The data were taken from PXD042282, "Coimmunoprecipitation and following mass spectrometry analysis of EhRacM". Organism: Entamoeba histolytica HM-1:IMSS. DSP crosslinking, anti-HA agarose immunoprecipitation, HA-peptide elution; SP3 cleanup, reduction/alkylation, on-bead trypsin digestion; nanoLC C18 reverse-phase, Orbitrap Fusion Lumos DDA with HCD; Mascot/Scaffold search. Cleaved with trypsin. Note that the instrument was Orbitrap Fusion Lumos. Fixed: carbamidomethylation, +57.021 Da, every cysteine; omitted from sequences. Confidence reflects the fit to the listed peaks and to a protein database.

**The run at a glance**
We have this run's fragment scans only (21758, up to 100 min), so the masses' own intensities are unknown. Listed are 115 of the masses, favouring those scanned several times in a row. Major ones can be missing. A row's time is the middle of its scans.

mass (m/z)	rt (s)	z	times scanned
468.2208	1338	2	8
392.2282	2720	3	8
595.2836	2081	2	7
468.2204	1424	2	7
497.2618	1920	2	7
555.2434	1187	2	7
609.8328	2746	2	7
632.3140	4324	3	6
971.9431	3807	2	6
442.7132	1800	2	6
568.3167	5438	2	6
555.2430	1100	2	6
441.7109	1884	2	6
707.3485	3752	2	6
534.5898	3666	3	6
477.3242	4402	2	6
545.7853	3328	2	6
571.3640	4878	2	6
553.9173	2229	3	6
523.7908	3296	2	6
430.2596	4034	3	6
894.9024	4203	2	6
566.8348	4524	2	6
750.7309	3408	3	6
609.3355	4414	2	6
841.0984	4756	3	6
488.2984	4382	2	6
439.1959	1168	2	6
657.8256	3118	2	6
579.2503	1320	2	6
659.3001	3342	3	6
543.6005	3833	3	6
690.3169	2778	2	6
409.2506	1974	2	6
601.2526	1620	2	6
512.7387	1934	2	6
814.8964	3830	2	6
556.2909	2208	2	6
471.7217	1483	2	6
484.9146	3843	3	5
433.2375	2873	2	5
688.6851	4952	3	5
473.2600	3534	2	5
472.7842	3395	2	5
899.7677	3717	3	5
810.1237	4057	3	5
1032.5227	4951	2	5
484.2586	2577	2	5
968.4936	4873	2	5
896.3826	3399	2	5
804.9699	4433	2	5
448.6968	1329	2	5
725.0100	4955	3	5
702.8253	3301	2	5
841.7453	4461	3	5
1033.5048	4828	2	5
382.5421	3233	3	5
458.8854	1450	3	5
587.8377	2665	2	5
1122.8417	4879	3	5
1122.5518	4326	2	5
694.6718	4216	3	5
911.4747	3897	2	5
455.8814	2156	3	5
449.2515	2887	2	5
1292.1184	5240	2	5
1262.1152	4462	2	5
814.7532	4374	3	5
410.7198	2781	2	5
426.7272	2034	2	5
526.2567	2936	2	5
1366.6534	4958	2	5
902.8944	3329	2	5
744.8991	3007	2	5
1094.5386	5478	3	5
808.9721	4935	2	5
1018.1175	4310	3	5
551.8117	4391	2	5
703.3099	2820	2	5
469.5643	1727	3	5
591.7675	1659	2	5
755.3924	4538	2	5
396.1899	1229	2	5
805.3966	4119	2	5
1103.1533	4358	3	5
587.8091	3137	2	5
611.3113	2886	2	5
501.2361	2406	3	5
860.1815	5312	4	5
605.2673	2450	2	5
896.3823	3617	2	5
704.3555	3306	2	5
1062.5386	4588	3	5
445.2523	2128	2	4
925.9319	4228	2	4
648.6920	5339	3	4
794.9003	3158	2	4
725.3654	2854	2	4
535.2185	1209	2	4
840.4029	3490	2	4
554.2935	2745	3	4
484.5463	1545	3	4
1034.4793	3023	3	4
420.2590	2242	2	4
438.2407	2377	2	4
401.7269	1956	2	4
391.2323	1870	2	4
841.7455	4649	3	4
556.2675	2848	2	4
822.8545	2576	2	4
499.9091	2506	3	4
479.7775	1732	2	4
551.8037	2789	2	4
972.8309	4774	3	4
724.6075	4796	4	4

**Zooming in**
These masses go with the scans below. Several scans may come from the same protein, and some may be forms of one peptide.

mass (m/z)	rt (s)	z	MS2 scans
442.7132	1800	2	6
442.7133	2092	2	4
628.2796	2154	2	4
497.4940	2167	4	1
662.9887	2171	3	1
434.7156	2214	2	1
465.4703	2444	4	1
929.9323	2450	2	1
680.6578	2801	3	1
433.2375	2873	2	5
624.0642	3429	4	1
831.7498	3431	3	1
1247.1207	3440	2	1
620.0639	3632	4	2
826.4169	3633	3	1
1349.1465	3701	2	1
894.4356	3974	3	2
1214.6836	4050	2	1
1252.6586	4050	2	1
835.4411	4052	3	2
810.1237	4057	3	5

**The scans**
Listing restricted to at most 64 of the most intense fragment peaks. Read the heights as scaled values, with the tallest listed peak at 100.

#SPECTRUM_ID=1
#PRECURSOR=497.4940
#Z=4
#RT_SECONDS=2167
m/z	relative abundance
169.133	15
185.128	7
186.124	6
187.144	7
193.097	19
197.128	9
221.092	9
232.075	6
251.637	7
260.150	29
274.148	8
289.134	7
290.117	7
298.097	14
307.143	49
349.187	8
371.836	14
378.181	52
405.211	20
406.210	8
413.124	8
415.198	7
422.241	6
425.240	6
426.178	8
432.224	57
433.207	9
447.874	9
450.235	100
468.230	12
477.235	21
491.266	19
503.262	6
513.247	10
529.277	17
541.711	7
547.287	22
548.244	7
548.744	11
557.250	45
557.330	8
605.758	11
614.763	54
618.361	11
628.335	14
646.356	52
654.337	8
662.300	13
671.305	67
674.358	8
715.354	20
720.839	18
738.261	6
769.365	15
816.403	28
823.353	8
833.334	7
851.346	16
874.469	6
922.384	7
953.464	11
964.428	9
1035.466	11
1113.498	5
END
Candidate: KGYTPVLDCHTSHIACK
ID confidence: 99%
Labelled peaks:
307.143 y2 +CK
378.181 y3 +A
491.266 y4 +I
715.354 y6 +SH
816.403 y7 +T
953.464 y8 +H
477.235 y8²⁺
1113.498 y9 +C
557.250 y9²⁺
371.836 y9³⁺
614.763 y10²⁺ +D
671.305 y11²⁺ +L
447.874 y11³⁺
720.839 y12²⁺ +V
769.365 y13²⁺ +P
513.247 y13³⁺
186.124 b2 +KG
349.187 b3 +Y
450.235 b4 +T
547.287 b5 +P
274.148 b5²⁺
646.356 b6 +V
874.469 b8 +LD
289.134 y2-H2O
290.117 y2-NH3
468.230 y8-H2O²⁺
548.244 y9-H2O²⁺
605.758 y10-H2O²⁺
662.300 y11-H2O²⁺
432.224 b4-H2O
433.207 b4-NH3
529.277 b5-H2O
422.241 a4
618.361 a6
169.133 PV-CO internal
185.128 IA internal
193.097 GY-CO internal
197.128 PV internal
221.092 GY internal
232.075 AC internal
298.097 CH internal
413.124 DCH internal
425.240 PVLD internal

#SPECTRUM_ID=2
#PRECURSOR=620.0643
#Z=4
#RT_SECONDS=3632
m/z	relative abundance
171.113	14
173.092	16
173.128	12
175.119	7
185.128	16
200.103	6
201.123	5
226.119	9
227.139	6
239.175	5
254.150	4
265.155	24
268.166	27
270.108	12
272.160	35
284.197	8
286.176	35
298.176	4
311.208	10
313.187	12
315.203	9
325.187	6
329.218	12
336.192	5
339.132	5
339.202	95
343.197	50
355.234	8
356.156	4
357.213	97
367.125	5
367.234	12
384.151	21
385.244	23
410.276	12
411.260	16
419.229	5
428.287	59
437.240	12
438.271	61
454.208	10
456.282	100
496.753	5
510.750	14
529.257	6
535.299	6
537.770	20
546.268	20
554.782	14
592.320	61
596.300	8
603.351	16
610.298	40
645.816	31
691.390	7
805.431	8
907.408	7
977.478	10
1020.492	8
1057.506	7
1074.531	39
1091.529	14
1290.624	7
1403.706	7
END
Candidate: SIEMHHTALAQAIPGDNVGFNVR
ID confidence: 99%
Labelled peaks:
175.119 y1 +R
535.299 y4 +FNV
592.320 y5 +G
691.390 y6 +V
805.431 y7 +N
977.478 y9 +GD
1074.531 y10 +P
537.770 y10²⁺
201.123 b2 +SI
907.408 b8
454.208 b8²⁺
1020.492 b9 +L
510.750 b9²⁺
1091.529 b10 +A
546.268 b10²⁺
610.298 b11²⁺ +Q
1290.624 b12 +A
645.816 b12²⁺
1403.706 b13 +I
1057.506 y10-NH3
529.257 y10-NH3²⁺
173.128 a2
268.166 IPG internal
270.108 PGD internal
286.176 TAL internal
313.187 LAQ internal
339.202 AIPG internal
357.213 TALA internal
384.151 PGDN internal

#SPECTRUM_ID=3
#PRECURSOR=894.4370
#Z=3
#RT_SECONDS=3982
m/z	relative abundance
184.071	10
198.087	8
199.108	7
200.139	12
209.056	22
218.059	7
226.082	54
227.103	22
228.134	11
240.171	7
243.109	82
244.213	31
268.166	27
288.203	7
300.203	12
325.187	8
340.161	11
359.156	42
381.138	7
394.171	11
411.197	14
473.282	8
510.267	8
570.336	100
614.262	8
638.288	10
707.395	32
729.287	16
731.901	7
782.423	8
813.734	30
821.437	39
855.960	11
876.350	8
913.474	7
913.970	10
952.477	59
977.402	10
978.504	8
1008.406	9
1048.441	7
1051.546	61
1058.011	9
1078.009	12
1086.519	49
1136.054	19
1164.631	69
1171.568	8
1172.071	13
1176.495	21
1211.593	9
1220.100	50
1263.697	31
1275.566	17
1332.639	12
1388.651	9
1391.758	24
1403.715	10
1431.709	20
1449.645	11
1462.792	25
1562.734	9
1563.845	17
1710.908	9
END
Candidate: NQPAVGCEDFTAQVIVMNHPGQIR
ID confidence: 99%
Labelled peaks:
288.203 y2 +IR
473.282 y4 +GQ
570.336 y5 +P
707.395 y6 +H
821.437 y7 +N
952.477 y8 +M
1051.546 y9 +V
1164.631 y10 +I
1263.697 y11 +V
1391.758 y12 +Q
1462.792 y13 +A
731.901 y13²⁺
1563.845 y14 +T
782.423 y14²⁺
1710.908 y15 +F
855.960 y15²⁺
913.474 y16²⁺ +D
1058.011 y18²⁺ +CE
1086.519 y19²⁺ +G
1136.054 y20²⁺ +V
1171.568 y21²⁺ +A
1220.100 y22²⁺ +P
813.734 y22³⁺
243.109 b2 +NQ
340.161 b3 +P
411.197 b4 +A
510.267 b5 +V
1078.009 y19-NH3²⁺
1211.593 y22-NH3²⁺
226.082 b2-NH3
394.171 b4-NH3
200.139 QV-CO internal
218.059 GC internal
228.134 QV internal
268.166 PAV internal
325.187 PAVG internal
614.262 PAVGCE internal
913.970 y16²⁺ M+1
1172.071 y21²⁺ M+1

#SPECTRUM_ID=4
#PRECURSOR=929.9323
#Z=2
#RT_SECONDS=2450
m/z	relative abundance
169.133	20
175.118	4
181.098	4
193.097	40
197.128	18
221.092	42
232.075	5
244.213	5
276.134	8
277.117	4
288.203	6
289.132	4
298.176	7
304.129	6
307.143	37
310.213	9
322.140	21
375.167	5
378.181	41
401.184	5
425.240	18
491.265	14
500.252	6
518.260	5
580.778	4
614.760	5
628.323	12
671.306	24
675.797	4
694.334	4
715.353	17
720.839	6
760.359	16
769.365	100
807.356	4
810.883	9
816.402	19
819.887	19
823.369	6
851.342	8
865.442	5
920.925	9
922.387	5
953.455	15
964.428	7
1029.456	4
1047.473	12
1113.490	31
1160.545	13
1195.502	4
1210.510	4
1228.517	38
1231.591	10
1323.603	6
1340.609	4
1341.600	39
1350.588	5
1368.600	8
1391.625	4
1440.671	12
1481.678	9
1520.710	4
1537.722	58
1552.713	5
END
Against scan 1, the neutral mass is about 128.10 Da lighter. Recurring here: scan 1's y6, y7, y8, y9, y10²⁺, y11²⁺, y12²⁺ and y13²⁺. Moved by the same mass: scan 1's b3 to 221.092 (b2 here), b4 to 322.140 (b3 here), b6 to 518.260 (b5 here).
Candidate: GYTPVLDCHTSHIACK
ID confidence: 99%
Labelled peaks:
307.143 y2 +CK
378.181 y3 +A
491.265 y4 +I
628.323 y5 +H
715.353 y6 +S
816.402 y7 +T
953.455 y8 +H
1113.490 y9 +C
1228.517 y10 +D
614.760 y10²⁺
1341.600 y11 +L
671.306 y11²⁺
1440.671 y12 +V
720.839 y12²⁺
1537.722 y13 +P
769.365 y13²⁺
819.887 y14²⁺ +T
221.092 b2 +GY
322.140 b3 +T
518.260 b5 +PV
1368.600 b12
1481.678 b13 +I
1552.713 b14 +A
289.132 y2-H2O
1210.510 y10-H2O
1323.603 y11-H2O
1520.710 y13-NH3
760.359 y13-H2O²⁺
810.883 y14-H2O²⁺
304.129 b3-H2O
401.184 b4-H2O
500.252 b5-H2O
1350.588 b12-H2O
675.797 b12-H2O²⁺
193.097 a2
1340.609 a12
920.925 prec-H2O²⁺
169.133 PV-CO internal
197.128 PV internal
232.075 AC internal
298.176 TPV internal
310.213 PVL internal
425.240 PVLD internal

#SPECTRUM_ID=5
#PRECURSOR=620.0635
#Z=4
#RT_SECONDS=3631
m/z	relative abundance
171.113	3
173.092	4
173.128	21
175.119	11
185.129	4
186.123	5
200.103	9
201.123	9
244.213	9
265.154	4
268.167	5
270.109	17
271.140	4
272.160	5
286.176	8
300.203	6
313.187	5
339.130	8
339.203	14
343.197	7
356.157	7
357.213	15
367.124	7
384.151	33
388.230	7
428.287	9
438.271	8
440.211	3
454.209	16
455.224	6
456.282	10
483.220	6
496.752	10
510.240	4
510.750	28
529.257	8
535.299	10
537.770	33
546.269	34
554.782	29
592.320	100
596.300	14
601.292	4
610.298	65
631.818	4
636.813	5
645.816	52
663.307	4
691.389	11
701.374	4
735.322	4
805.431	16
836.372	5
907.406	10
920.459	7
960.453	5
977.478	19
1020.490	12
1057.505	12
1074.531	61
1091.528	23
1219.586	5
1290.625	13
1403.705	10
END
The same precursor as scan 2 and at about the same time. Shared peaks include scan 2's y1, y4, y5, y6, y7, y9, y10 and y10²⁺.
Candidate: SIEMHHTALAQAIPGDNVGFNVR
ID confidence: 99%
Labelled peaks:
175.119 y1 +R
388.230 y3 +NV
535.299 y4 +F
592.320 y5 +G
691.389 y6 +V
805.431 y7 +N
920.459 y8 +D
977.478 y9 +G
1074.531 y10 +P
537.770 y10²⁺
201.123 b2 +SI
735.322 b6
836.372 b7 +T
907.406 b8 +A
454.209 b8²⁺
1020.490 b9 +L
510.750 b9²⁺
1091.528 b10 +A
546.269 b10²⁺
1219.586 b11 +Q
610.298 b11²⁺
1290.625 b12 +A
645.816 b12²⁺
1403.705 b13 +I
960.453 y9-NH3
1057.505 y10-NH3
529.257 y10-NH3²⁺
601.292 b11-H2O²⁺
636.813 b12-H2O²⁺
173.128 a2
173.092 TA internal
185.129 AL internal
200.103 AQ internal
268.167 IPG internal
270.109 PGD internal
271.140 AQA internal
286.176 TAL internal
313.187 LAQ internal
339.203 AIPG internal
357.213 TALA internal
384.151 PGDN internal
483.220 PGDNV internal

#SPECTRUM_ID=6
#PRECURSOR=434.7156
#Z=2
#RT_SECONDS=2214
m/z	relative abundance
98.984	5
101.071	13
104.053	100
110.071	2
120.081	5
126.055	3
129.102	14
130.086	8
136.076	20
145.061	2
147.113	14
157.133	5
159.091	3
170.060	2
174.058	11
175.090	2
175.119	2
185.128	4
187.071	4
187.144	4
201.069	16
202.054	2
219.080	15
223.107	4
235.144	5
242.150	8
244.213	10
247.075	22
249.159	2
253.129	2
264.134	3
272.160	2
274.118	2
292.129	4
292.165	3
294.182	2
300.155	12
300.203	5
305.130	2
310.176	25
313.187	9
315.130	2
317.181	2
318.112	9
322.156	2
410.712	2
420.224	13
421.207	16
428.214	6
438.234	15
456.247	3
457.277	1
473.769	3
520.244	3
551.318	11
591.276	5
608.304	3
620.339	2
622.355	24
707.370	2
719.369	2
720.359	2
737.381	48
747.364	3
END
Candidate: MDAIQYK
ID confidence: 99%
Labelled peaks:
147.113 y1 +K
310.176 y2 +Y
438.234 y3 +Q
551.318 y4 +I
622.355 y5 +A
737.381 y6 +D
247.075 b2 +MD
318.112 b3 +A
129.102 y1-H2O
130.086 y1-NH3
292.165 y2-H2O
420.224 y3-H2O
421.207 y3-NH3
719.369 y6-H2O
720.359 y6-NH3
219.080 a2
157.133 AI-CO internal
185.128 AI internal
187.071 DA internal
242.150 IQ internal
264.134 QY-CO internal
292.129 QY internal
300.155 DAI internal
313.187 AIQ internal
428.214 DAIQ internal
101.071 Imm-Q
104.053 Imm-M
136.076 Imm-Y

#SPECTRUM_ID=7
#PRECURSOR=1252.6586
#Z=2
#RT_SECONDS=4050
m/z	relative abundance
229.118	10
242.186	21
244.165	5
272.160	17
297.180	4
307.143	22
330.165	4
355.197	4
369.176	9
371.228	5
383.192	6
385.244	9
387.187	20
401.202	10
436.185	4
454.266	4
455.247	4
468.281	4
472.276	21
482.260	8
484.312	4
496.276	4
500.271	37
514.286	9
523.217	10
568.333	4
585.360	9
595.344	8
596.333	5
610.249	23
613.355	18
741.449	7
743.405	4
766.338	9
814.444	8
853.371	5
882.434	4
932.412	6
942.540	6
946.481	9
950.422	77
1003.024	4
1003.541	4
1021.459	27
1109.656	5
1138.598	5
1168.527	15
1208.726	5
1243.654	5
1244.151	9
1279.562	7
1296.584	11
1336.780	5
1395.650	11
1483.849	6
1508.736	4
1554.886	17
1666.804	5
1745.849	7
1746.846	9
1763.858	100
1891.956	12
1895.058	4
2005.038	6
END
Candidate: VETGILKPGTIVQFAPSGVSSECK
ID confidence: 99%
Labelled peaks:
307.143 y2 +CK
436.185 y3 +E
523.217 y4 +S
610.249 y5 +S
766.338 y7 +GV
853.371 y8 +S
950.422 y9 +P
1021.459 y10 +A
1168.527 y11 +F
1296.584 y12 +Q
1395.650 y13 +V
1508.736 y14 +I
1666.804 y16 +GT
1763.858 y17 +P
882.434 y17²⁺
1891.956 y18 +K
946.481 y18²⁺
2005.038 y19 +L
1003.024 y19²⁺
1138.598 y22²⁺ +TGI
229.118 b2 +VE
330.165 b3 +T
387.187 b4 +G
500.271 b5 +I
613.355 b6 +L
741.449 b7 +K
1109.656 b11
1208.726 b12 +V
1336.780 b13 +Q
1483.849 b14 +F
1554.886 b15 +A
1895.058 b19
932.412 y9-H2O
1279.562 y12-NH3
1745.849 y17-H2O
1746.846 y17-NH3
369.176 b4-H2O
482.260 b5-H2O
595.344 b6-H2O
472.276 a5
585.360 a6
1243.654 prec-H2O²⁺
1244.151 prec-NH3²⁺
242.186 LK internal
272.160 TGI internal
371.228 GTIV internal
385.244 TGIL internal
401.202 ETGI internal
468.281 PGTIV internal

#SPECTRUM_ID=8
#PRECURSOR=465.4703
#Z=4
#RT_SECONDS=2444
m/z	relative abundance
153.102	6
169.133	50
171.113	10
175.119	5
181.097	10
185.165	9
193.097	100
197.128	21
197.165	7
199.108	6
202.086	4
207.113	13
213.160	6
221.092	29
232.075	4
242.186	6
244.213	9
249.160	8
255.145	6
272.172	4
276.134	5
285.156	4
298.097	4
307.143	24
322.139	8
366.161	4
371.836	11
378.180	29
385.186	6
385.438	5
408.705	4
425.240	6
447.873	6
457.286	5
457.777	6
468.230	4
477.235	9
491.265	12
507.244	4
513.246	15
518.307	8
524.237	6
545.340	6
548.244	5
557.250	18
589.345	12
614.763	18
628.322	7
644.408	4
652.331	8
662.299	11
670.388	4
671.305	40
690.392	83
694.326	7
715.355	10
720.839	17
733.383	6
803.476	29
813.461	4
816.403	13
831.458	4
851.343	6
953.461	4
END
Same neutral mass as scan 4, at another charge and at about the same time. The peaks in common include scan 4's y4, y5, y6, y7, y8, y10²⁺, y11²⁺ and y12²⁺.
Candidate: GYTPVLDCHTSHIACK
ID confidence: 99%
Labelled peaks:
307.143 y2 +CK
378.180 y3 +A
491.265 y4 +I
628.322 y5 +H
715.355 y6 +S
816.403 y7 +T
408.705 y7²⁺
953.461 y8 +H
477.235 y8²⁺
557.250 y9²⁺ +C
371.836 y9³⁺
614.763 y10²⁺ +D
671.305 y11²⁺ +L
447.873 y11³⁺
720.839 y12²⁺ +V
513.246 y13³⁺ +P
385.186 y13⁴⁺
221.092 b2 +GY
322.139 b3 +T
468.230 y8-H2O²⁺
548.244 y9-H2O²⁺
662.299 y11-H2O²⁺
193.097 a2
169.133 PV-CO internal
171.113 TP-CO internal
181.097 TP-H2O internal
185.165 VL-CO internal
197.128 PV internal
199.108 TP internal
213.160 VL internal
232.075 AC internal
298.097 CH internal
425.240 PVLD internal
385.438 y13⁴⁺ M+1
Likely also present: KITAFVPR [z=2] - y1 175.119, b2 242.186, y2 272.172, y4 518.307, y5 589.345, y6 690.392, y7 803.476

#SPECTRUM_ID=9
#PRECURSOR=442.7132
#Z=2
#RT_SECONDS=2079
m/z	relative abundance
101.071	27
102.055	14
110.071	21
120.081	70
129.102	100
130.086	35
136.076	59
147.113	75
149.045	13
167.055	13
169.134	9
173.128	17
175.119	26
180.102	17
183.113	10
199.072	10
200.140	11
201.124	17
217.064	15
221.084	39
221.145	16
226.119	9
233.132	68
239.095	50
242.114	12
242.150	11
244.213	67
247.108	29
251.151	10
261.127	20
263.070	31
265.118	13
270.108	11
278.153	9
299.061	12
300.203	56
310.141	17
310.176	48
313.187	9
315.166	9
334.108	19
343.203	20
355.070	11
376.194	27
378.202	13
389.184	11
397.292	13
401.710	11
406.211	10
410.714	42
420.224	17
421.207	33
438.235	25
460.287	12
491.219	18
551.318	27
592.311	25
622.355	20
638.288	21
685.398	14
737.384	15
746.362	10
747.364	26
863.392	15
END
Against scan 6, this peptide measures about 16.00 Da heavier. The peaks in common include that scan's y1, y2, y3, y4, y5 and y6. Moved by the same mass: scan 6's b2 to 263.070, b3 to 334.108.
Candidate: M(+15.99)DAIQYK
ID confidence: 99%
Labelled peaks:
147.113 y1 +K
310.176 y2 +Y
438.235 y3 +Q
551.318 y4 +I
622.355 y5 +A
737.384 y6 +D
263.070 b2 +M(+15.99)D
334.108 b3 +A
129.102 y1-H2O
130.086 y1-NH3
420.224 y3-H2O
421.207 y3-NH3
199.072 b2-CH4SO
270.108 b3-CH4SO
410.714 prec-CH4SO²⁺
313.187 AIQ internal
101.071 Imm-Q
136.076 Imm-Y

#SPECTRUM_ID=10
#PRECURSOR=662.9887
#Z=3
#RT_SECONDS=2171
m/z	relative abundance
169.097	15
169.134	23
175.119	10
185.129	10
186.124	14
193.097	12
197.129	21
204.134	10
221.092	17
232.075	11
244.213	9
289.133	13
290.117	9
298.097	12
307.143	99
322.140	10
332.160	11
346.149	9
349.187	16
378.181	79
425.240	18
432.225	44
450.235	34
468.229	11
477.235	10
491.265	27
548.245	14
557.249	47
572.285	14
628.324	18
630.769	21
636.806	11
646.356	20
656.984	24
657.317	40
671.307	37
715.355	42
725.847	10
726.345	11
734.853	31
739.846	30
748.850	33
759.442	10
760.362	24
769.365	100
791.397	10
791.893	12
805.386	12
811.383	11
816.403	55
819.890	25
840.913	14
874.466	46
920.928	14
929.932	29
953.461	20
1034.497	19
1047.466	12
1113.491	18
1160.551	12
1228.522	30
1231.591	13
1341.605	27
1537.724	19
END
The same neutral mass as scan 1, in a different charge state and at about the same time. Shared peaks include scan 1's y6, y7, y8, y8²⁺, y9, y9²⁺, y11²⁺ and y13²⁺.
Candidate: KGYTPVLDCHTSHIACK
ID confidence: 99%
Labelled peaks:
307.143 y2 +CK
378.181 y3 +A
491.265 y4 +I
628.324 y5 +H
715.355 y6 +S
816.403 y7 +T
953.461 y8 +H
477.235 y8²⁺
1113.491 y9 +C
557.249 y9²⁺
1228.522 y10 +D
1341.605 y11 +L
671.307 y11²⁺
1537.724 y13 +PV
769.365 y13²⁺
819.890 y14²⁺ +T
929.932 y16²⁺ +GY
186.124 b2 +KG
349.187 b3 +Y
450.235 b4 +T
646.356 b6 +PV
759.442 b7 +L
874.466 b8 +D
1034.497 b9 +C
636.806 b11²⁺ +HT
748.850 b13²⁺ +SH
805.386 b14²⁺ +I
840.913 b15²⁺ +A
920.928 b16²⁺ +C
289.133 y2-H2O
290.117 y2-NH3
468.229 y8-H2O²⁺
548.245 y9-H2O²⁺
760.362 y13-H2O²⁺
811.383 y14-NH3²⁺
169.097 b2-NH3
332.160 b3-NH3
432.225 b4-H2O
739.846 b13-H2O²⁺
656.984 prec-H2O³⁺
657.317 prec-NH3³⁺
169.134 PV-CO internal
185.129 IA internal
193.097 GY-CO internal
197.129 PV internal
221.092 GY internal
232.075 AC internal
298.097 CH internal
322.140 GYT internal
425.240 PVLD internal

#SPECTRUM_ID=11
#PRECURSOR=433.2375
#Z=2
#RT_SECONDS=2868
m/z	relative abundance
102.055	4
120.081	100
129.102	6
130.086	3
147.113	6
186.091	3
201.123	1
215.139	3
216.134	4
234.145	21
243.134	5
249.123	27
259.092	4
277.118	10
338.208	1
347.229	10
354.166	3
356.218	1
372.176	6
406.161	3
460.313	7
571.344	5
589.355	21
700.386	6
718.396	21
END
Candidate: FEELLSK
ID confidence: 99%
Labelled peaks:
147.113 y1 +K
234.145 y2 +S
347.229 y3 +L
460.313 y4 +L
589.355 y5 +E
718.396 y6 +E
277.118 b2 +FE
406.161 b3 +E
129.102 y1-H2O
130.086 y1-NH3
216.134 y2-H2O
571.344 y5-H2O
700.386 y6-H2O
249.123 a2
201.123 LS internal
215.139 EL-CO internal
243.134 EL internal
259.092 EE internal
338.208 ELL-H2O internal
354.166 EEL-H2O internal
356.218 ELL internal
372.176 EEL internal
102.055 Imm-E
120.081 Imm-F

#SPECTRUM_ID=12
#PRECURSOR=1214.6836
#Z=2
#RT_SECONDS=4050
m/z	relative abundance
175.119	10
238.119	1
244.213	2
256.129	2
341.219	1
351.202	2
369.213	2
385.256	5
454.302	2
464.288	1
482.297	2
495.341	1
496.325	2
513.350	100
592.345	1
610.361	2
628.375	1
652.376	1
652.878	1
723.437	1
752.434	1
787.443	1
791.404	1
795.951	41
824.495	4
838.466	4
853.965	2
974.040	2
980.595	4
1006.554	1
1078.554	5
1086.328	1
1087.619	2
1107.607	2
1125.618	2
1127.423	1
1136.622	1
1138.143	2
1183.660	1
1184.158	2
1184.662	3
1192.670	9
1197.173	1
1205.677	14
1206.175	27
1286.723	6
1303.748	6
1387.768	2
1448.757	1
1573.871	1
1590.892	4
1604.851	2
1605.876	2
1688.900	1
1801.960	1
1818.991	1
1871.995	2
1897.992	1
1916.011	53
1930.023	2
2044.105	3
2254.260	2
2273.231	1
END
Candidate: GPTLIGALDSVTPPERPVDKPLR
ID confidence: 99%
Labelled peaks:
175.119 y1 +R
385.256 y3 +PL
513.350 y4 +K
628.375 y5 +D
824.495 y7 +PV
980.595 y8 +R
1303.748 y11 +PPE
652.376 y11²⁺
752.434 y13²⁺ +VT
1590.892 y14 +S
795.951 y14²⁺
1818.991 y16 +LD
974.040 y18²⁺ +GA
256.129 b3 +GPT
369.213 b4 +L
482.297 b5 +I
610.361 b7 +GA
723.437 b8 +L
838.466 b9 +D
1125.618 b12 +SVT
1448.757 b15 +PPE
1604.851 b16 +R
1916.011 b19 +PVD
2044.105 b20 +K
2254.260 b22 +PL
495.341 y4-H2O
496.325 y4-NH3
1286.723 y11-NH3
1387.768 y12-NH3
1573.871 y14-NH3
787.443 y14-NH3²⁺
1688.900 y15-NH3
1930.023 y18-NH3
238.119 b3-H2O
351.202 b4-H2O
464.288 b5-H2O
592.345 b7-H2O
1006.554 b11-H2O
1107.607 b12-H2O
1897.992 b19-H2O
341.219 a4
454.302 a5
1205.677 prec-H2O²⁺
1206.175 prec-NH3²⁺
652.878 y11²⁺ M+1

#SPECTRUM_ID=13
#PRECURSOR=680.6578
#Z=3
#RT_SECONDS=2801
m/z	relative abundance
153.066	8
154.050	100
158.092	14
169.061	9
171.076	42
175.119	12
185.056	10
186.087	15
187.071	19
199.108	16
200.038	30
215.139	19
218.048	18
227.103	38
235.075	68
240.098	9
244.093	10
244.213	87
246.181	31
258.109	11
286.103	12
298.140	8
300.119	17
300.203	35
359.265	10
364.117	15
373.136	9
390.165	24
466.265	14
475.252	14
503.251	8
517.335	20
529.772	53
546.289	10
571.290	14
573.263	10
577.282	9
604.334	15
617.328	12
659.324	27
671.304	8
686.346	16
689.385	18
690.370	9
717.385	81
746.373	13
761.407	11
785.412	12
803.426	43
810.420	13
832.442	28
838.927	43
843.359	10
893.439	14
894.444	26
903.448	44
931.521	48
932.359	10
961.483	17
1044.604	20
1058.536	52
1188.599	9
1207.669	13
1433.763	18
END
Candidate: SM(+15.99)EGGEPEYIKNGDSALVK
ID confidence: 99%
Labelled peaks:
246.181 y2 +VK
359.265 y3 +L
517.335 y5 +SA
689.385 y7 +GD
803.426 y8 +N
931.521 y9 +K
466.265 y9²⁺
1044.604 y10 +I
1207.669 y11 +Y
604.334 y11²⁺
1433.763 y13 +PE
717.385 y13²⁺
810.420 y15²⁺ +GE
838.927 y16²⁺ +G
903.448 y17²⁺ +E
235.075 b2 +SM(+15.99)
364.117 b3 +E
785.412 y8-H2O
894.444 y17-H2O²⁺
171.076 b2-CH4SO
300.119 b3-CH4SO
932.359 b9-CH4SO
659.324 prec-CH4SO³⁺
244.093 EGG internal
373.136 EGGE internal
390.165 PEY internal
503.251 PEYI internal

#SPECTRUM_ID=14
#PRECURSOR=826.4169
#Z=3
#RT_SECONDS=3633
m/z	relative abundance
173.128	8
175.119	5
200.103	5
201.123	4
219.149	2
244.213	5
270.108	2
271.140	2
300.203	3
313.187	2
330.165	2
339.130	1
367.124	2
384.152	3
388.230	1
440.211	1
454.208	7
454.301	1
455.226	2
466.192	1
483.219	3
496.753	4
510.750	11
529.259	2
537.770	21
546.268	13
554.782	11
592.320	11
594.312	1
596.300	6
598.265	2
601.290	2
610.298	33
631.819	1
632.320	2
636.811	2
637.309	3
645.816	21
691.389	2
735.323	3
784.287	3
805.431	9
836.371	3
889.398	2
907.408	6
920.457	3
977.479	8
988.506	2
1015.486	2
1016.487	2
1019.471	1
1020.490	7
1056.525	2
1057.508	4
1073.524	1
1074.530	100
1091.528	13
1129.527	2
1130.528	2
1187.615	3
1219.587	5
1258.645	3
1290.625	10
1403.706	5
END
Same neutral mass as scan 2, in a different charge state and at about the same time. Shared peaks include that scan's b13, y1, y5, y6, y7, y9, y10 and y10²⁺.
Candidate: SIEMHHTALAQAIPGDNVGFNVR
ID confidence: 99%
Labelled peaks:
175.119 y1 +R
388.230 y3 +NV
592.320 y5 +GF
691.389 y6 +V
805.431 y7 +N
920.457 y8 +D
977.479 y9 +G
1074.530 y10 +P
537.770 y10²⁺
1187.615 y11 +I
594.312 y11²⁺
1258.645 y12 +A
201.123 b2 +SI
330.165 b3 +E
598.265 b5 +MH
735.323 b6 +H
836.371 b7 +T
907.408 b8 +A
454.208 b8²⁺
1020.490 b9 +L
510.750 b9²⁺
1091.528 b10 +A
546.268 b10²⁺
1219.587 b11 +Q
610.298 b11²⁺
1290.625 b12 +A
645.816 b12²⁺
1403.706 b13 +I
1056.525 y10-H2O
1057.508 y10-NH3
529.259 y10-NH3²⁺
889.398 b8-H2O
1073.524 b10-H2O
601.290 b11-H2O²⁺
636.811 b12-H2O²⁺
173.128 a2
200.103 AQ internal
270.108 PGD internal
271.140 AQA internal
313.187 LAQ internal
384.152 PGDN internal
483.219 PGDNV internal
637.309 b12-H2O²⁺ M+1

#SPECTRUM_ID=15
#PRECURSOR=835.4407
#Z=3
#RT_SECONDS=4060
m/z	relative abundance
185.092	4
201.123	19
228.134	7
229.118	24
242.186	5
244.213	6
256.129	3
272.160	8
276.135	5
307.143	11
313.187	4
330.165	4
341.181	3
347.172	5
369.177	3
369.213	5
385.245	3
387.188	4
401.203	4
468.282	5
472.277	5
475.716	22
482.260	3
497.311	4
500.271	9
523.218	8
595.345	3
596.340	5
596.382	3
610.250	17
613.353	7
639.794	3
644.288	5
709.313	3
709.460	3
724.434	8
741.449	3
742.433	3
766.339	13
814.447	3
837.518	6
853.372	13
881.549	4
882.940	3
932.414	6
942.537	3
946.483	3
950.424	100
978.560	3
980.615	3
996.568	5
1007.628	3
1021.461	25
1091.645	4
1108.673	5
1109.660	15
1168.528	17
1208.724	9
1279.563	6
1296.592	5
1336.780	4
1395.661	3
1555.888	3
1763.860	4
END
Same neutral mass as scan 7, at another charge and at about the same time. Shared peaks include scan 7's y8, y9, y10, y11, y12, y13, y17 and y18²⁺.
Candidate: VETGILKPGTIVQFAPSGVSSECK
ID confidence: 99%
Labelled peaks:
307.143 y2 +CK
523.218 y4 +SE
610.250 y5 +S
709.313 y6 +V
766.339 y7 +G
853.372 y8 +S
950.424 y9 +P
475.716 y9²⁺
1021.461 y10 +A
1168.528 y11 +F
1296.592 y12 +Q
1395.661 y13 +V
1763.860 y17
946.483 y18²⁺ +K
229.118 b2 +VE
330.165 b3 +T
387.188 b4 +G
500.271 b5 +I
613.353 b6 +L
741.449 b7 +K
996.568 b10 +PGT
1109.660 b11 +I
1208.724 b12 +V
1336.780 b13 +Q
742.433 b14²⁺ +F
932.414 y9-H2O
1279.563 y12-NH3
639.794 y12-H2O²⁺
369.177 b4-H2O
482.260 b5-H2O
595.345 b6-H2O
978.560 b10-H2O
1091.645 b11-H2O
201.123 a2
472.277 a5
185.092 PS internal
228.134 VQ internal
242.186 LK internal
256.129 PGT internal
272.160 TGI internal
276.135 QF internal
341.181 PSGV internal
347.172 QFA internal
369.213 PGTI internal
385.245 TGIL internal
401.203 ETGI internal
468.282 PGTIV internal
596.340 PGTIVQ internal

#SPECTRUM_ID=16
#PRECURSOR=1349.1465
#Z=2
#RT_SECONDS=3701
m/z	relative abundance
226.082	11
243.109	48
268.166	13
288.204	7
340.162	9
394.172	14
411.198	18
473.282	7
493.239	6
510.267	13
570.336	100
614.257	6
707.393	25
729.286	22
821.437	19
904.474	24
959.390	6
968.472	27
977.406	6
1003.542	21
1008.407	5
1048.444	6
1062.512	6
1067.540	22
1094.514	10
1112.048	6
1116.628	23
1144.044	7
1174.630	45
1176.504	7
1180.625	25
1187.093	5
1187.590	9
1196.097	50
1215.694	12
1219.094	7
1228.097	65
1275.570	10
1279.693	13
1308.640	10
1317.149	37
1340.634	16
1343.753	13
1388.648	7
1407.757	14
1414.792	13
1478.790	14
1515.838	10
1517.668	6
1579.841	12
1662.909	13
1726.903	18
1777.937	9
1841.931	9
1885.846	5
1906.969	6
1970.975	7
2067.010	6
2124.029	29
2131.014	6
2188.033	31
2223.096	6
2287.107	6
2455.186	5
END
Against scan 3, the neutral mass is about 15.99 Da heavier. Shared peaks include that scan's b3, b4, b5, y2, y4, y5, y6 and y7. Shifted by that mass: that scan's y8 to 968.472, y9 to 1067.540, y10 to 1180.625, y11 to 1279.693, y12 to 1407.757.
Candidate: NQPAVGCEDFTAQVIVM(+15.99)NHPGQIR
ID confidence: 99%
Labelled peaks:
288.204 y2 +IR
473.282 y4 +GQ
570.336 y5 +P
707.393 y6 +H
821.437 y7 +N
968.472 y8 +M(+15.99)
1067.540 y9 +V
1180.625 y10 +I
1279.693 y11 +V
1407.757 y12 +Q
1478.790 y13 +A
1579.841 y14 +T
1726.903 y15 +F
1841.931 y16 +D
1970.975 y17 +E
2131.014 y18 +C
2188.033 y19 +G
1094.514 y19²⁺
2287.107 y20 +V
1144.044 y20²⁺
2455.186 y22 +PA
1228.097 y22²⁺
243.109 b2 +NQ
340.162 b3 +P
411.198 b4 +A
510.267 b5 +V
1517.668 b14
904.474 y8-CH4SO
1003.542 y9-CH4SO
1116.628 y10-CH4SO
1215.694 y11-CH4SO
1343.753 y12-CH4SO
1414.792 y13-CH4SO
1515.838 y14-CH4SO
1662.909 y15-CH4SO
1777.937 y16-CH4SO
1906.969 y17-CH4SO
2067.010 y18-CH4SO
2124.029 y19-CH4SO
1062.512 y19-CH4SO²⁺
2223.096 y20-CH4SO
1112.048 y20-CH4SO²⁺
1196.097 y22-CH4SO²⁺
1219.094 y22-H2O²⁺
226.082 b2-NH3
394.172 b4-NH3
493.239 b5-NH3
1317.149 prec-CH4SO²⁺
1340.634 prec-NH3²⁺
268.166 PAV internal
614.257 PAVGCE internal

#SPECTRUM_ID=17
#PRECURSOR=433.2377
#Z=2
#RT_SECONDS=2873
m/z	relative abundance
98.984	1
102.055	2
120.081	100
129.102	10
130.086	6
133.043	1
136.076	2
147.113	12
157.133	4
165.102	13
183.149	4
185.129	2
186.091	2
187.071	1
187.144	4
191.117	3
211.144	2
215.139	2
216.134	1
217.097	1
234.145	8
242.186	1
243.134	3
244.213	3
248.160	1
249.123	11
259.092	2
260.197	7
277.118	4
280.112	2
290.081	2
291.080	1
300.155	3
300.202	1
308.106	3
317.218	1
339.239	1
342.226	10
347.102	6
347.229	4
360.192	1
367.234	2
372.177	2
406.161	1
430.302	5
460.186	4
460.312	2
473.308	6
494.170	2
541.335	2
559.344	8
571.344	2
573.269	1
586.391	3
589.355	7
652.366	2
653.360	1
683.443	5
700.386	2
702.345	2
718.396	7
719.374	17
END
Same precursor as scan 11 and at about the same time. Shared peaks include scan 11's b2, b3, y1, y2, y3, y4, y5 and y6.
Candidate: FEELLSK
ID confidence: 99%
Labelled peaks:
147.113 y1 +K
234.145 y2 +S
347.229 y3 +L
460.312 y4 +L
589.355 y5 +E
718.396 y6 +E
277.118 b2 +FE
406.161 b3 +E
129.102 y1-H2O
130.086 y1-NH3
216.134 y2-H2O
571.344 y5-H2O
700.386 y6-H2O
249.123 a2
215.139 EL-CO internal
243.134 EL internal
259.092 EE internal
372.177 EEL internal
102.055 Imm-E
120.081 Imm-F
Likely also present: FCEGILK [z=2] - y2 260.197, b2 308.106, y4 430.302, b4 494.170, y5 559.344, y6 719.374

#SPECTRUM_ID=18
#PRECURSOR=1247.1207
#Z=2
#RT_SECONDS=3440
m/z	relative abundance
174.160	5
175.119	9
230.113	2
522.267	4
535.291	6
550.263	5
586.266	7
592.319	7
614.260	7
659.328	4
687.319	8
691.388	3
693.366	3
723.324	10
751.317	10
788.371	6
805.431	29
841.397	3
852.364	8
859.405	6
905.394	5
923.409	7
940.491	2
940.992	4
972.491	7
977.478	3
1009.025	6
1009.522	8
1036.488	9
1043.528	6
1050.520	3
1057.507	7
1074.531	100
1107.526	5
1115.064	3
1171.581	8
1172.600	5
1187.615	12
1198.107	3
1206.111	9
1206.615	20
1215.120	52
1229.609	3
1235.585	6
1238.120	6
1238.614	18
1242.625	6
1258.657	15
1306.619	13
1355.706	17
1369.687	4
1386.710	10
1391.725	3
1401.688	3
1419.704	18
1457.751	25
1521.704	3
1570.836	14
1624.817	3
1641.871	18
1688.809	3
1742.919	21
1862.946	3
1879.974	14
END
Compared with scan 14, this peptide measures about 16.00 Da heavier. The peaks in common include scan 14's y1, y5, y6, y7, y9, y10, y11 and y12. Shifted by that mass: that scan's b5 to 614.260, b6 to 751.317, b7 to 852.364, b8 to 923.409, b9 to 1036.488.
Candidate: SIEM(+15.99)HHTALAQAIPGDNVGFNVR
ID confidence: 99%
Labelled peaks:
175.119 y1 +R
592.319 y5
691.388 y6 +V
805.431 y7 +N
977.478 y9 +GD
1074.531 y10 +P
1187.615 y11 +I
1258.657 y12 +A
1386.710 y13 +Q
1457.751 y14 +A
1570.836 y15 +L
1641.871 y16 +A
1742.919 y17 +T
1879.974 y18 +H
940.491 y18²⁺
1009.025 y19²⁺ +H
614.260 b5
751.317 b6 +H
852.364 b7 +T
923.409 b8 +A
1036.488 b9 +L
1107.526 b10 +A
1235.585 b11 +Q
1306.619 b12 +A
1419.704 b13 +I
1688.809 b16 +PGD
1057.507 y10-NH3
1369.687 y13-NH3
1862.946 y18-NH3
550.263 b5-CH4SO
687.319 b6-CH4SO
788.371 b7-CH4SO
859.405 b8-CH4SO
905.394 b8-H2O
972.491 b9-CH4SO
1043.528 b10-CH4SO
1171.581 b11-CH4SO
1242.625 b12-CH4SO
1355.706 b13-CH4SO
1401.688 b13-H2O
1624.817 b16-CH4SO
586.266 a5
723.324 a6
1215.120 prec-CH4SO²⁺
1238.120 prec-H2O²⁺
1238.614 prec-NH3²⁺
940.992 y18²⁺ M+1
1009.522 y19²⁺ M+1

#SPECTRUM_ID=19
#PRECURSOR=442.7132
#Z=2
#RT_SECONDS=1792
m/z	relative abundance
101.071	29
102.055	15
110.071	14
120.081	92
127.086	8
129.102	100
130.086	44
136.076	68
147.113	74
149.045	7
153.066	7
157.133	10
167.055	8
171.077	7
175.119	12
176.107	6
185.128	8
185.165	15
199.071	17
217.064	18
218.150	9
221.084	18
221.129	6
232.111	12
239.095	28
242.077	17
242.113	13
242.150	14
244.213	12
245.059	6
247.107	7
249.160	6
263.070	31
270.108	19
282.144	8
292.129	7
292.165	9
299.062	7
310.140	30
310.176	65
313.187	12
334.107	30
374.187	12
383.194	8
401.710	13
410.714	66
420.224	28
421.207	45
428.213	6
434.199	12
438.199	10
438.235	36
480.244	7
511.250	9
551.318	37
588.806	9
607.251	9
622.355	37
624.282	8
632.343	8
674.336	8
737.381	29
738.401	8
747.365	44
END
Same precursor as scan 9, but 5 min earlier. Shared peaks include scan 9's b2, b3, y1, y2, y3, y4, y5 and y6.
Candidate: M(+15.99)DAIQYK
ID confidence: 99%
Labelled peaks:
147.113 y1 +K
310.176 y2 +Y
438.235 y3 +Q
551.318 y4 +I
622.355 y5 +A
737.381 y6 +D
263.070 b2 +M(+15.99)D
334.107 b3 +A
129.102 y1-H2O
130.086 y1-NH3
292.165 y2-H2O
420.224 y3-H2O
421.207 y3-NH3
199.071 b2-CH4SO
245.059 b2-H2O
270.108 b3-CH4SO
383.194 b4-CH4SO
511.250 b5-CH4SO
410.714 prec-CH4SO²⁺
434.199 prec-NH3²⁺
313.187 AIQ internal
428.213 DAIQ internal
101.071 Imm-Q
136.076 Imm-Y

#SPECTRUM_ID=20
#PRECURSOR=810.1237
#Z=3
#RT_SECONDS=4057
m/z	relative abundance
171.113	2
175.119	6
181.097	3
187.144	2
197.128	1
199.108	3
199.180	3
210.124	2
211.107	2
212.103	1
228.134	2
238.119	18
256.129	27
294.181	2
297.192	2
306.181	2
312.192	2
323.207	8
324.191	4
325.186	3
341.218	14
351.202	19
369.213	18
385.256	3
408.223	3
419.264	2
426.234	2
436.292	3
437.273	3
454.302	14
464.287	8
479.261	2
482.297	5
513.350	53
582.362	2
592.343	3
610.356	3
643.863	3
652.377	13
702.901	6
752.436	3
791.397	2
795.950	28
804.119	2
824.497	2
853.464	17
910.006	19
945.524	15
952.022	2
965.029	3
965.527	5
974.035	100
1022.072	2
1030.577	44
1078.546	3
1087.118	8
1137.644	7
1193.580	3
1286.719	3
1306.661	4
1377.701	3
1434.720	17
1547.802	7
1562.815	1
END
Same neutral mass as scan 12, in a different charge state and at about the same time. The peaks in common include that scan's y1, y3, y4, y7, y11²⁺, y13²⁺, y14²⁺ and y18²⁺.
Candidate: GPTLIGALDSVTPPERPVDKPLR
ID confidence: 99%
Labelled peaks:
175.119 y1 +R
385.256 y3 +PL
513.350 y4 +K
824.497 y7 +PVD
652.377 y11²⁺
702.901 y12²⁺ +T
752.436 y13²⁺ +V
795.950 y14²⁺ +S
853.464 y15²⁺ +D
910.006 y16²⁺ +L
945.524 y17²⁺ +A
974.035 y18²⁺ +G
1030.577 y19²⁺ +I
1087.118 y20²⁺ +L
1137.644 y21²⁺ +T
256.129 b3 +GPT
369.213 b4 +L
482.297 b5 +I
610.356 b7 +GA
306.181 y5-NH3²⁺
1286.719 y11-NH3
643.863 y11-NH3²⁺
965.029 y18-H2O²⁺
965.527 y18-NH3²⁺
1022.072 y19-NH3²⁺
238.119 b3-H2O
351.202 b4-H2O
464.287 b5-H2O
592.343 b7-H2O
228.134 a3
341.218 a4
454.302 a5
582.362 a7
804.119 prec-H2O³⁺
171.113 IG internal
181.097 PT-H2O internal
197.128 PV internal
199.108 PT internal
294.181 PTL-H2O internal
312.192 PTL internal

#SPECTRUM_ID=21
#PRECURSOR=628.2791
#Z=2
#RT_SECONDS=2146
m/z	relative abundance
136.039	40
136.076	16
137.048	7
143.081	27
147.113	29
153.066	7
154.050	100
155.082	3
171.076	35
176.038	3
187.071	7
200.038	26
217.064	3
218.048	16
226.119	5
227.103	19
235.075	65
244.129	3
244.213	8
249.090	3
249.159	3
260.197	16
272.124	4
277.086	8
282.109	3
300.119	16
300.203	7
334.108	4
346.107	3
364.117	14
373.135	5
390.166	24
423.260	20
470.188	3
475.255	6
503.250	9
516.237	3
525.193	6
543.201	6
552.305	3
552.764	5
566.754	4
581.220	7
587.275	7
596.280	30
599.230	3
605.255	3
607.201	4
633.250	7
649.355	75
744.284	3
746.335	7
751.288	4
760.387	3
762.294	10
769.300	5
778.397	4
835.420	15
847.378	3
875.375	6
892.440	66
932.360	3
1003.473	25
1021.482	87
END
Against scan 13, the neutral mass is about 784.41 Da lighter. Recurring here: scan 13's b2 and b3. Moved by the same mass: that scan's y9 to 147.113 (y1 here), y10 to 260.197 (y2 here), y11 to 423.260 (y3 here), y13 to 649.355 (y5 here).
Candidate: SM(+15.99)EGGEPEYIK
ID confidence: 99%
Labelled peaks:
147.113 y1 +K
260.197 y2 +I
423.260 y3 +Y
552.305 y4 +E
649.355 y5 +P
778.397 y6 +E
835.420 y7 +G
892.440 y8 +G
1021.482 y9 +E
235.075 b2 +SM(+15.99)
364.117 b3 +E
607.201 b6 +GGE
760.387 y6-H2O
1003.473 y9-H2O
171.076 b2-CH4SO
217.064 b2-H2O
300.119 b3-CH4SO
346.107 b3-H2O
543.201 b6-CH4SO
769.300 b8-CH4SO
932.360 b9-CH4SO
596.280 prec-CH4SO²⁺
187.071 EG internal
227.103 EP internal
249.090 M(+15.99)E-CO internal
277.086 M(+15.99)E internal
334.108 M(+15.99)EG internal
373.135 EGGE internal
390.166 PEY internal
503.250 PEYI internal
136.076 Imm-Y

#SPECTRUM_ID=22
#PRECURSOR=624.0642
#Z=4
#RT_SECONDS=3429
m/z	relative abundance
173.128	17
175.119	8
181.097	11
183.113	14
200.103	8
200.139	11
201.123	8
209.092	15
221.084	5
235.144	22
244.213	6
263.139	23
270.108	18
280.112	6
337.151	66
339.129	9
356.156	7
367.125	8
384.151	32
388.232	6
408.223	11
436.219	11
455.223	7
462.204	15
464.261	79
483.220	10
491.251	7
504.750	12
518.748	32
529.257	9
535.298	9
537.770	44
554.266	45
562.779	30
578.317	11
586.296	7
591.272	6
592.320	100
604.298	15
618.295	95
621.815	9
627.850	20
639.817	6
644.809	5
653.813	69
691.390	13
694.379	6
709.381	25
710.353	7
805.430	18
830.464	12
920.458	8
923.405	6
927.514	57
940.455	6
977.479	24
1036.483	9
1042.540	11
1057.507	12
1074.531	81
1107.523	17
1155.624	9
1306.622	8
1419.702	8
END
The same neutral mass as scan 18, in a different charge state and at about the same time. Shared peaks include scan 18's b12, b13, y1, y5, y6, y7, y9 and y10.
Candidate: SIEM(+15.99)HHTALAQAIPGDNVGFNVR
ID confidence: 99%
Labelled peaks:
175.119 y1 +R
388.232 y3 +NV
535.298 y4 +F
592.320 y5 +G
691.390 y6 +V
805.430 y7 +N
920.458 y8 +D
977.479 y9 +G
1074.531 y10 +P
537.770 y10²⁺
201.123 b2 +SI
923.405 b8
462.204 b8²⁺
1036.483 b9 +L
518.748 b9²⁺
1107.523 b10 +A
554.266 b10²⁺
618.295 b11²⁺ +Q
1306.622 b12 +A
653.813 b12²⁺
1419.702 b13 +I
710.353 b13²⁺
1057.507 y10-NH3
529.257 y10-NH3²⁺
183.113 b2-H2O
644.809 b12-H2O²⁺
173.128 a2
200.103 AQ internal
270.108 PGD internal
384.151 PGDN internal
483.220 PGDNV internal

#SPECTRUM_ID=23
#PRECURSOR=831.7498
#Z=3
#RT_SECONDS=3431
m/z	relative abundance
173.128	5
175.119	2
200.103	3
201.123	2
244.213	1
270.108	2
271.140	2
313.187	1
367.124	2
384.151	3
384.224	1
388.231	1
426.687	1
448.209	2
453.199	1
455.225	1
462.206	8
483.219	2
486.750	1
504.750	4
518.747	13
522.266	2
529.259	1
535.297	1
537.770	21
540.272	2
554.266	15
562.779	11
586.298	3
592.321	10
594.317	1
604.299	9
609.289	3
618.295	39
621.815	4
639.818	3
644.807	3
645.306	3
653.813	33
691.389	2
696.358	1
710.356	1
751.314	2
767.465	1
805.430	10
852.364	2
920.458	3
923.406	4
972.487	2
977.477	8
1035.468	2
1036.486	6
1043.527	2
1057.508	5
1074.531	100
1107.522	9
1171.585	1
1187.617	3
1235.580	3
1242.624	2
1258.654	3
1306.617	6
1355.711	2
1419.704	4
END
The same neutral mass as scan 22, at another charge and at about the same time. Shared peaks include that scan's y4, y5, y6, y7, y8, y9, y10 and y10²⁺.
Candidate: SIEM(+15.99)HHTALAQAIPGDNVGFNVR
ID confidence: 99%
Labelled peaks:
175.119 y1 +R
388.231 y3 +NV
535.297 y4 +F
592.321 y5 +G
691.389 y6 +V
805.430 y7 +N
920.458 y8 +D
977.477 y9 +G
1074.531 y10 +P
537.770 y10²⁺
1187.617 y11 +I
594.317 y11²⁺
1258.654 y12 +A
201.123 b2 +SI
751.314 b6
852.364 b7 +T
426.687 b7²⁺
923.406 b8 +A
462.206 b8²⁺
1036.486 b9 +L
518.747 b9²⁺
1107.522 b10 +A
554.266 b10²⁺
1235.580 b11 +Q
618.295 b11²⁺
1306.617 b12 +A
653.813 b12²⁺
1419.704 b13 +I
710.356 b13²⁺
1057.508 y10-NH3
529.259 y10-NH3²⁺
453.199 b8-H2O²⁺
972.487 b9-CH4SO
1043.527 b10-CH4SO
1171.585 b11-CH4SO
609.289 b11-H2O²⁺
1242.624 b12-CH4SO
644.807 b12-H2O²⁺
645.306 b12-NH3²⁺
1355.711 b13-CH4SO
173.128 a2
200.103 AQ internal
270.108 PGD internal
271.140 AQA internal
313.187 LAQ internal
384.151 PGDN internal
384.224 ALAQ internal
483.219 PGDNV internal

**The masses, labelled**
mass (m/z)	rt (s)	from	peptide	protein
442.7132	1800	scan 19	M(+15.99)DAIQYK	EHI_011210
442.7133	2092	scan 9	M(+15.99)DAIQYK	EHI_011210
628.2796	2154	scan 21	SM(+15.99)EGGEPEYIK	EHI_011210
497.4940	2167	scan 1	KGYTPVLDCHTSHIACK	EHI_011210
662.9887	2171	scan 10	KGYTPVLDCHTSHIACK	EHI_011210
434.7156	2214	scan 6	MDAIQYK	EHI_011210
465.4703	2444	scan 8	GYTPVLDCHTSHIACK	EHI_011210
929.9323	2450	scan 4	GYTPVLDCHTSHIACK	EHI_011210
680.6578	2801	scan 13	SM(+15.99)EGGEPEYIKNGDSALVK	EHI_011210
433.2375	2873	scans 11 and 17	FEELLSK	EHI_011210
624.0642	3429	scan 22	SIEM(+15.99)HHTALAQAIPGDNVGFNVR	EHI_011210
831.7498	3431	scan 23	SIEM(+15.99)HHTALAQAIPGDNVGFNVR	EHI_011210
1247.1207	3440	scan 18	SIEM(+15.99)HHTALAQAIPGDNVGFNVR	EHI_011210
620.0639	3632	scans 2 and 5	SIEMHHTALAQAIPGDNVGFNVR	EHI_011210
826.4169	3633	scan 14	SIEMHHTALAQAIPGDNVGFNVR	EHI_011210
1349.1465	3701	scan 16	NQPAVGCEDFTAQVIVM(+15.99)NHPGQIR	EHI_011210
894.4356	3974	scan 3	NQPAVGCEDFTAQVIVMNHPGQIR	EHI_011210
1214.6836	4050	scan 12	GPTLIGALDSVTPPERPVDKPLR	EHI_011210
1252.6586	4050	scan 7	VETGILKPGTIVQFAPSGVSSECK	EHI_011210
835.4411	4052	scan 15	VETGILKPGTIVQFAPSGVSSECK	EHI_011210
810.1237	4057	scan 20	GPTLIGALDSVTPPERPVDKPLR	EHI_011210

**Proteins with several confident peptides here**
- Scans 1, 2, 3, 4, 5, 6, 7, 8, 9, 10, 11, 12, 13, 14, 15, 16, 17, 18, 19, 20, 21, 22 and 23: 10 peptides of Elongation factor 1-alpha (EHI_011210, P31018). These scans cover residues 155-161, 211-233, 253-299, 317-364 and 372-390 of its 442 residues.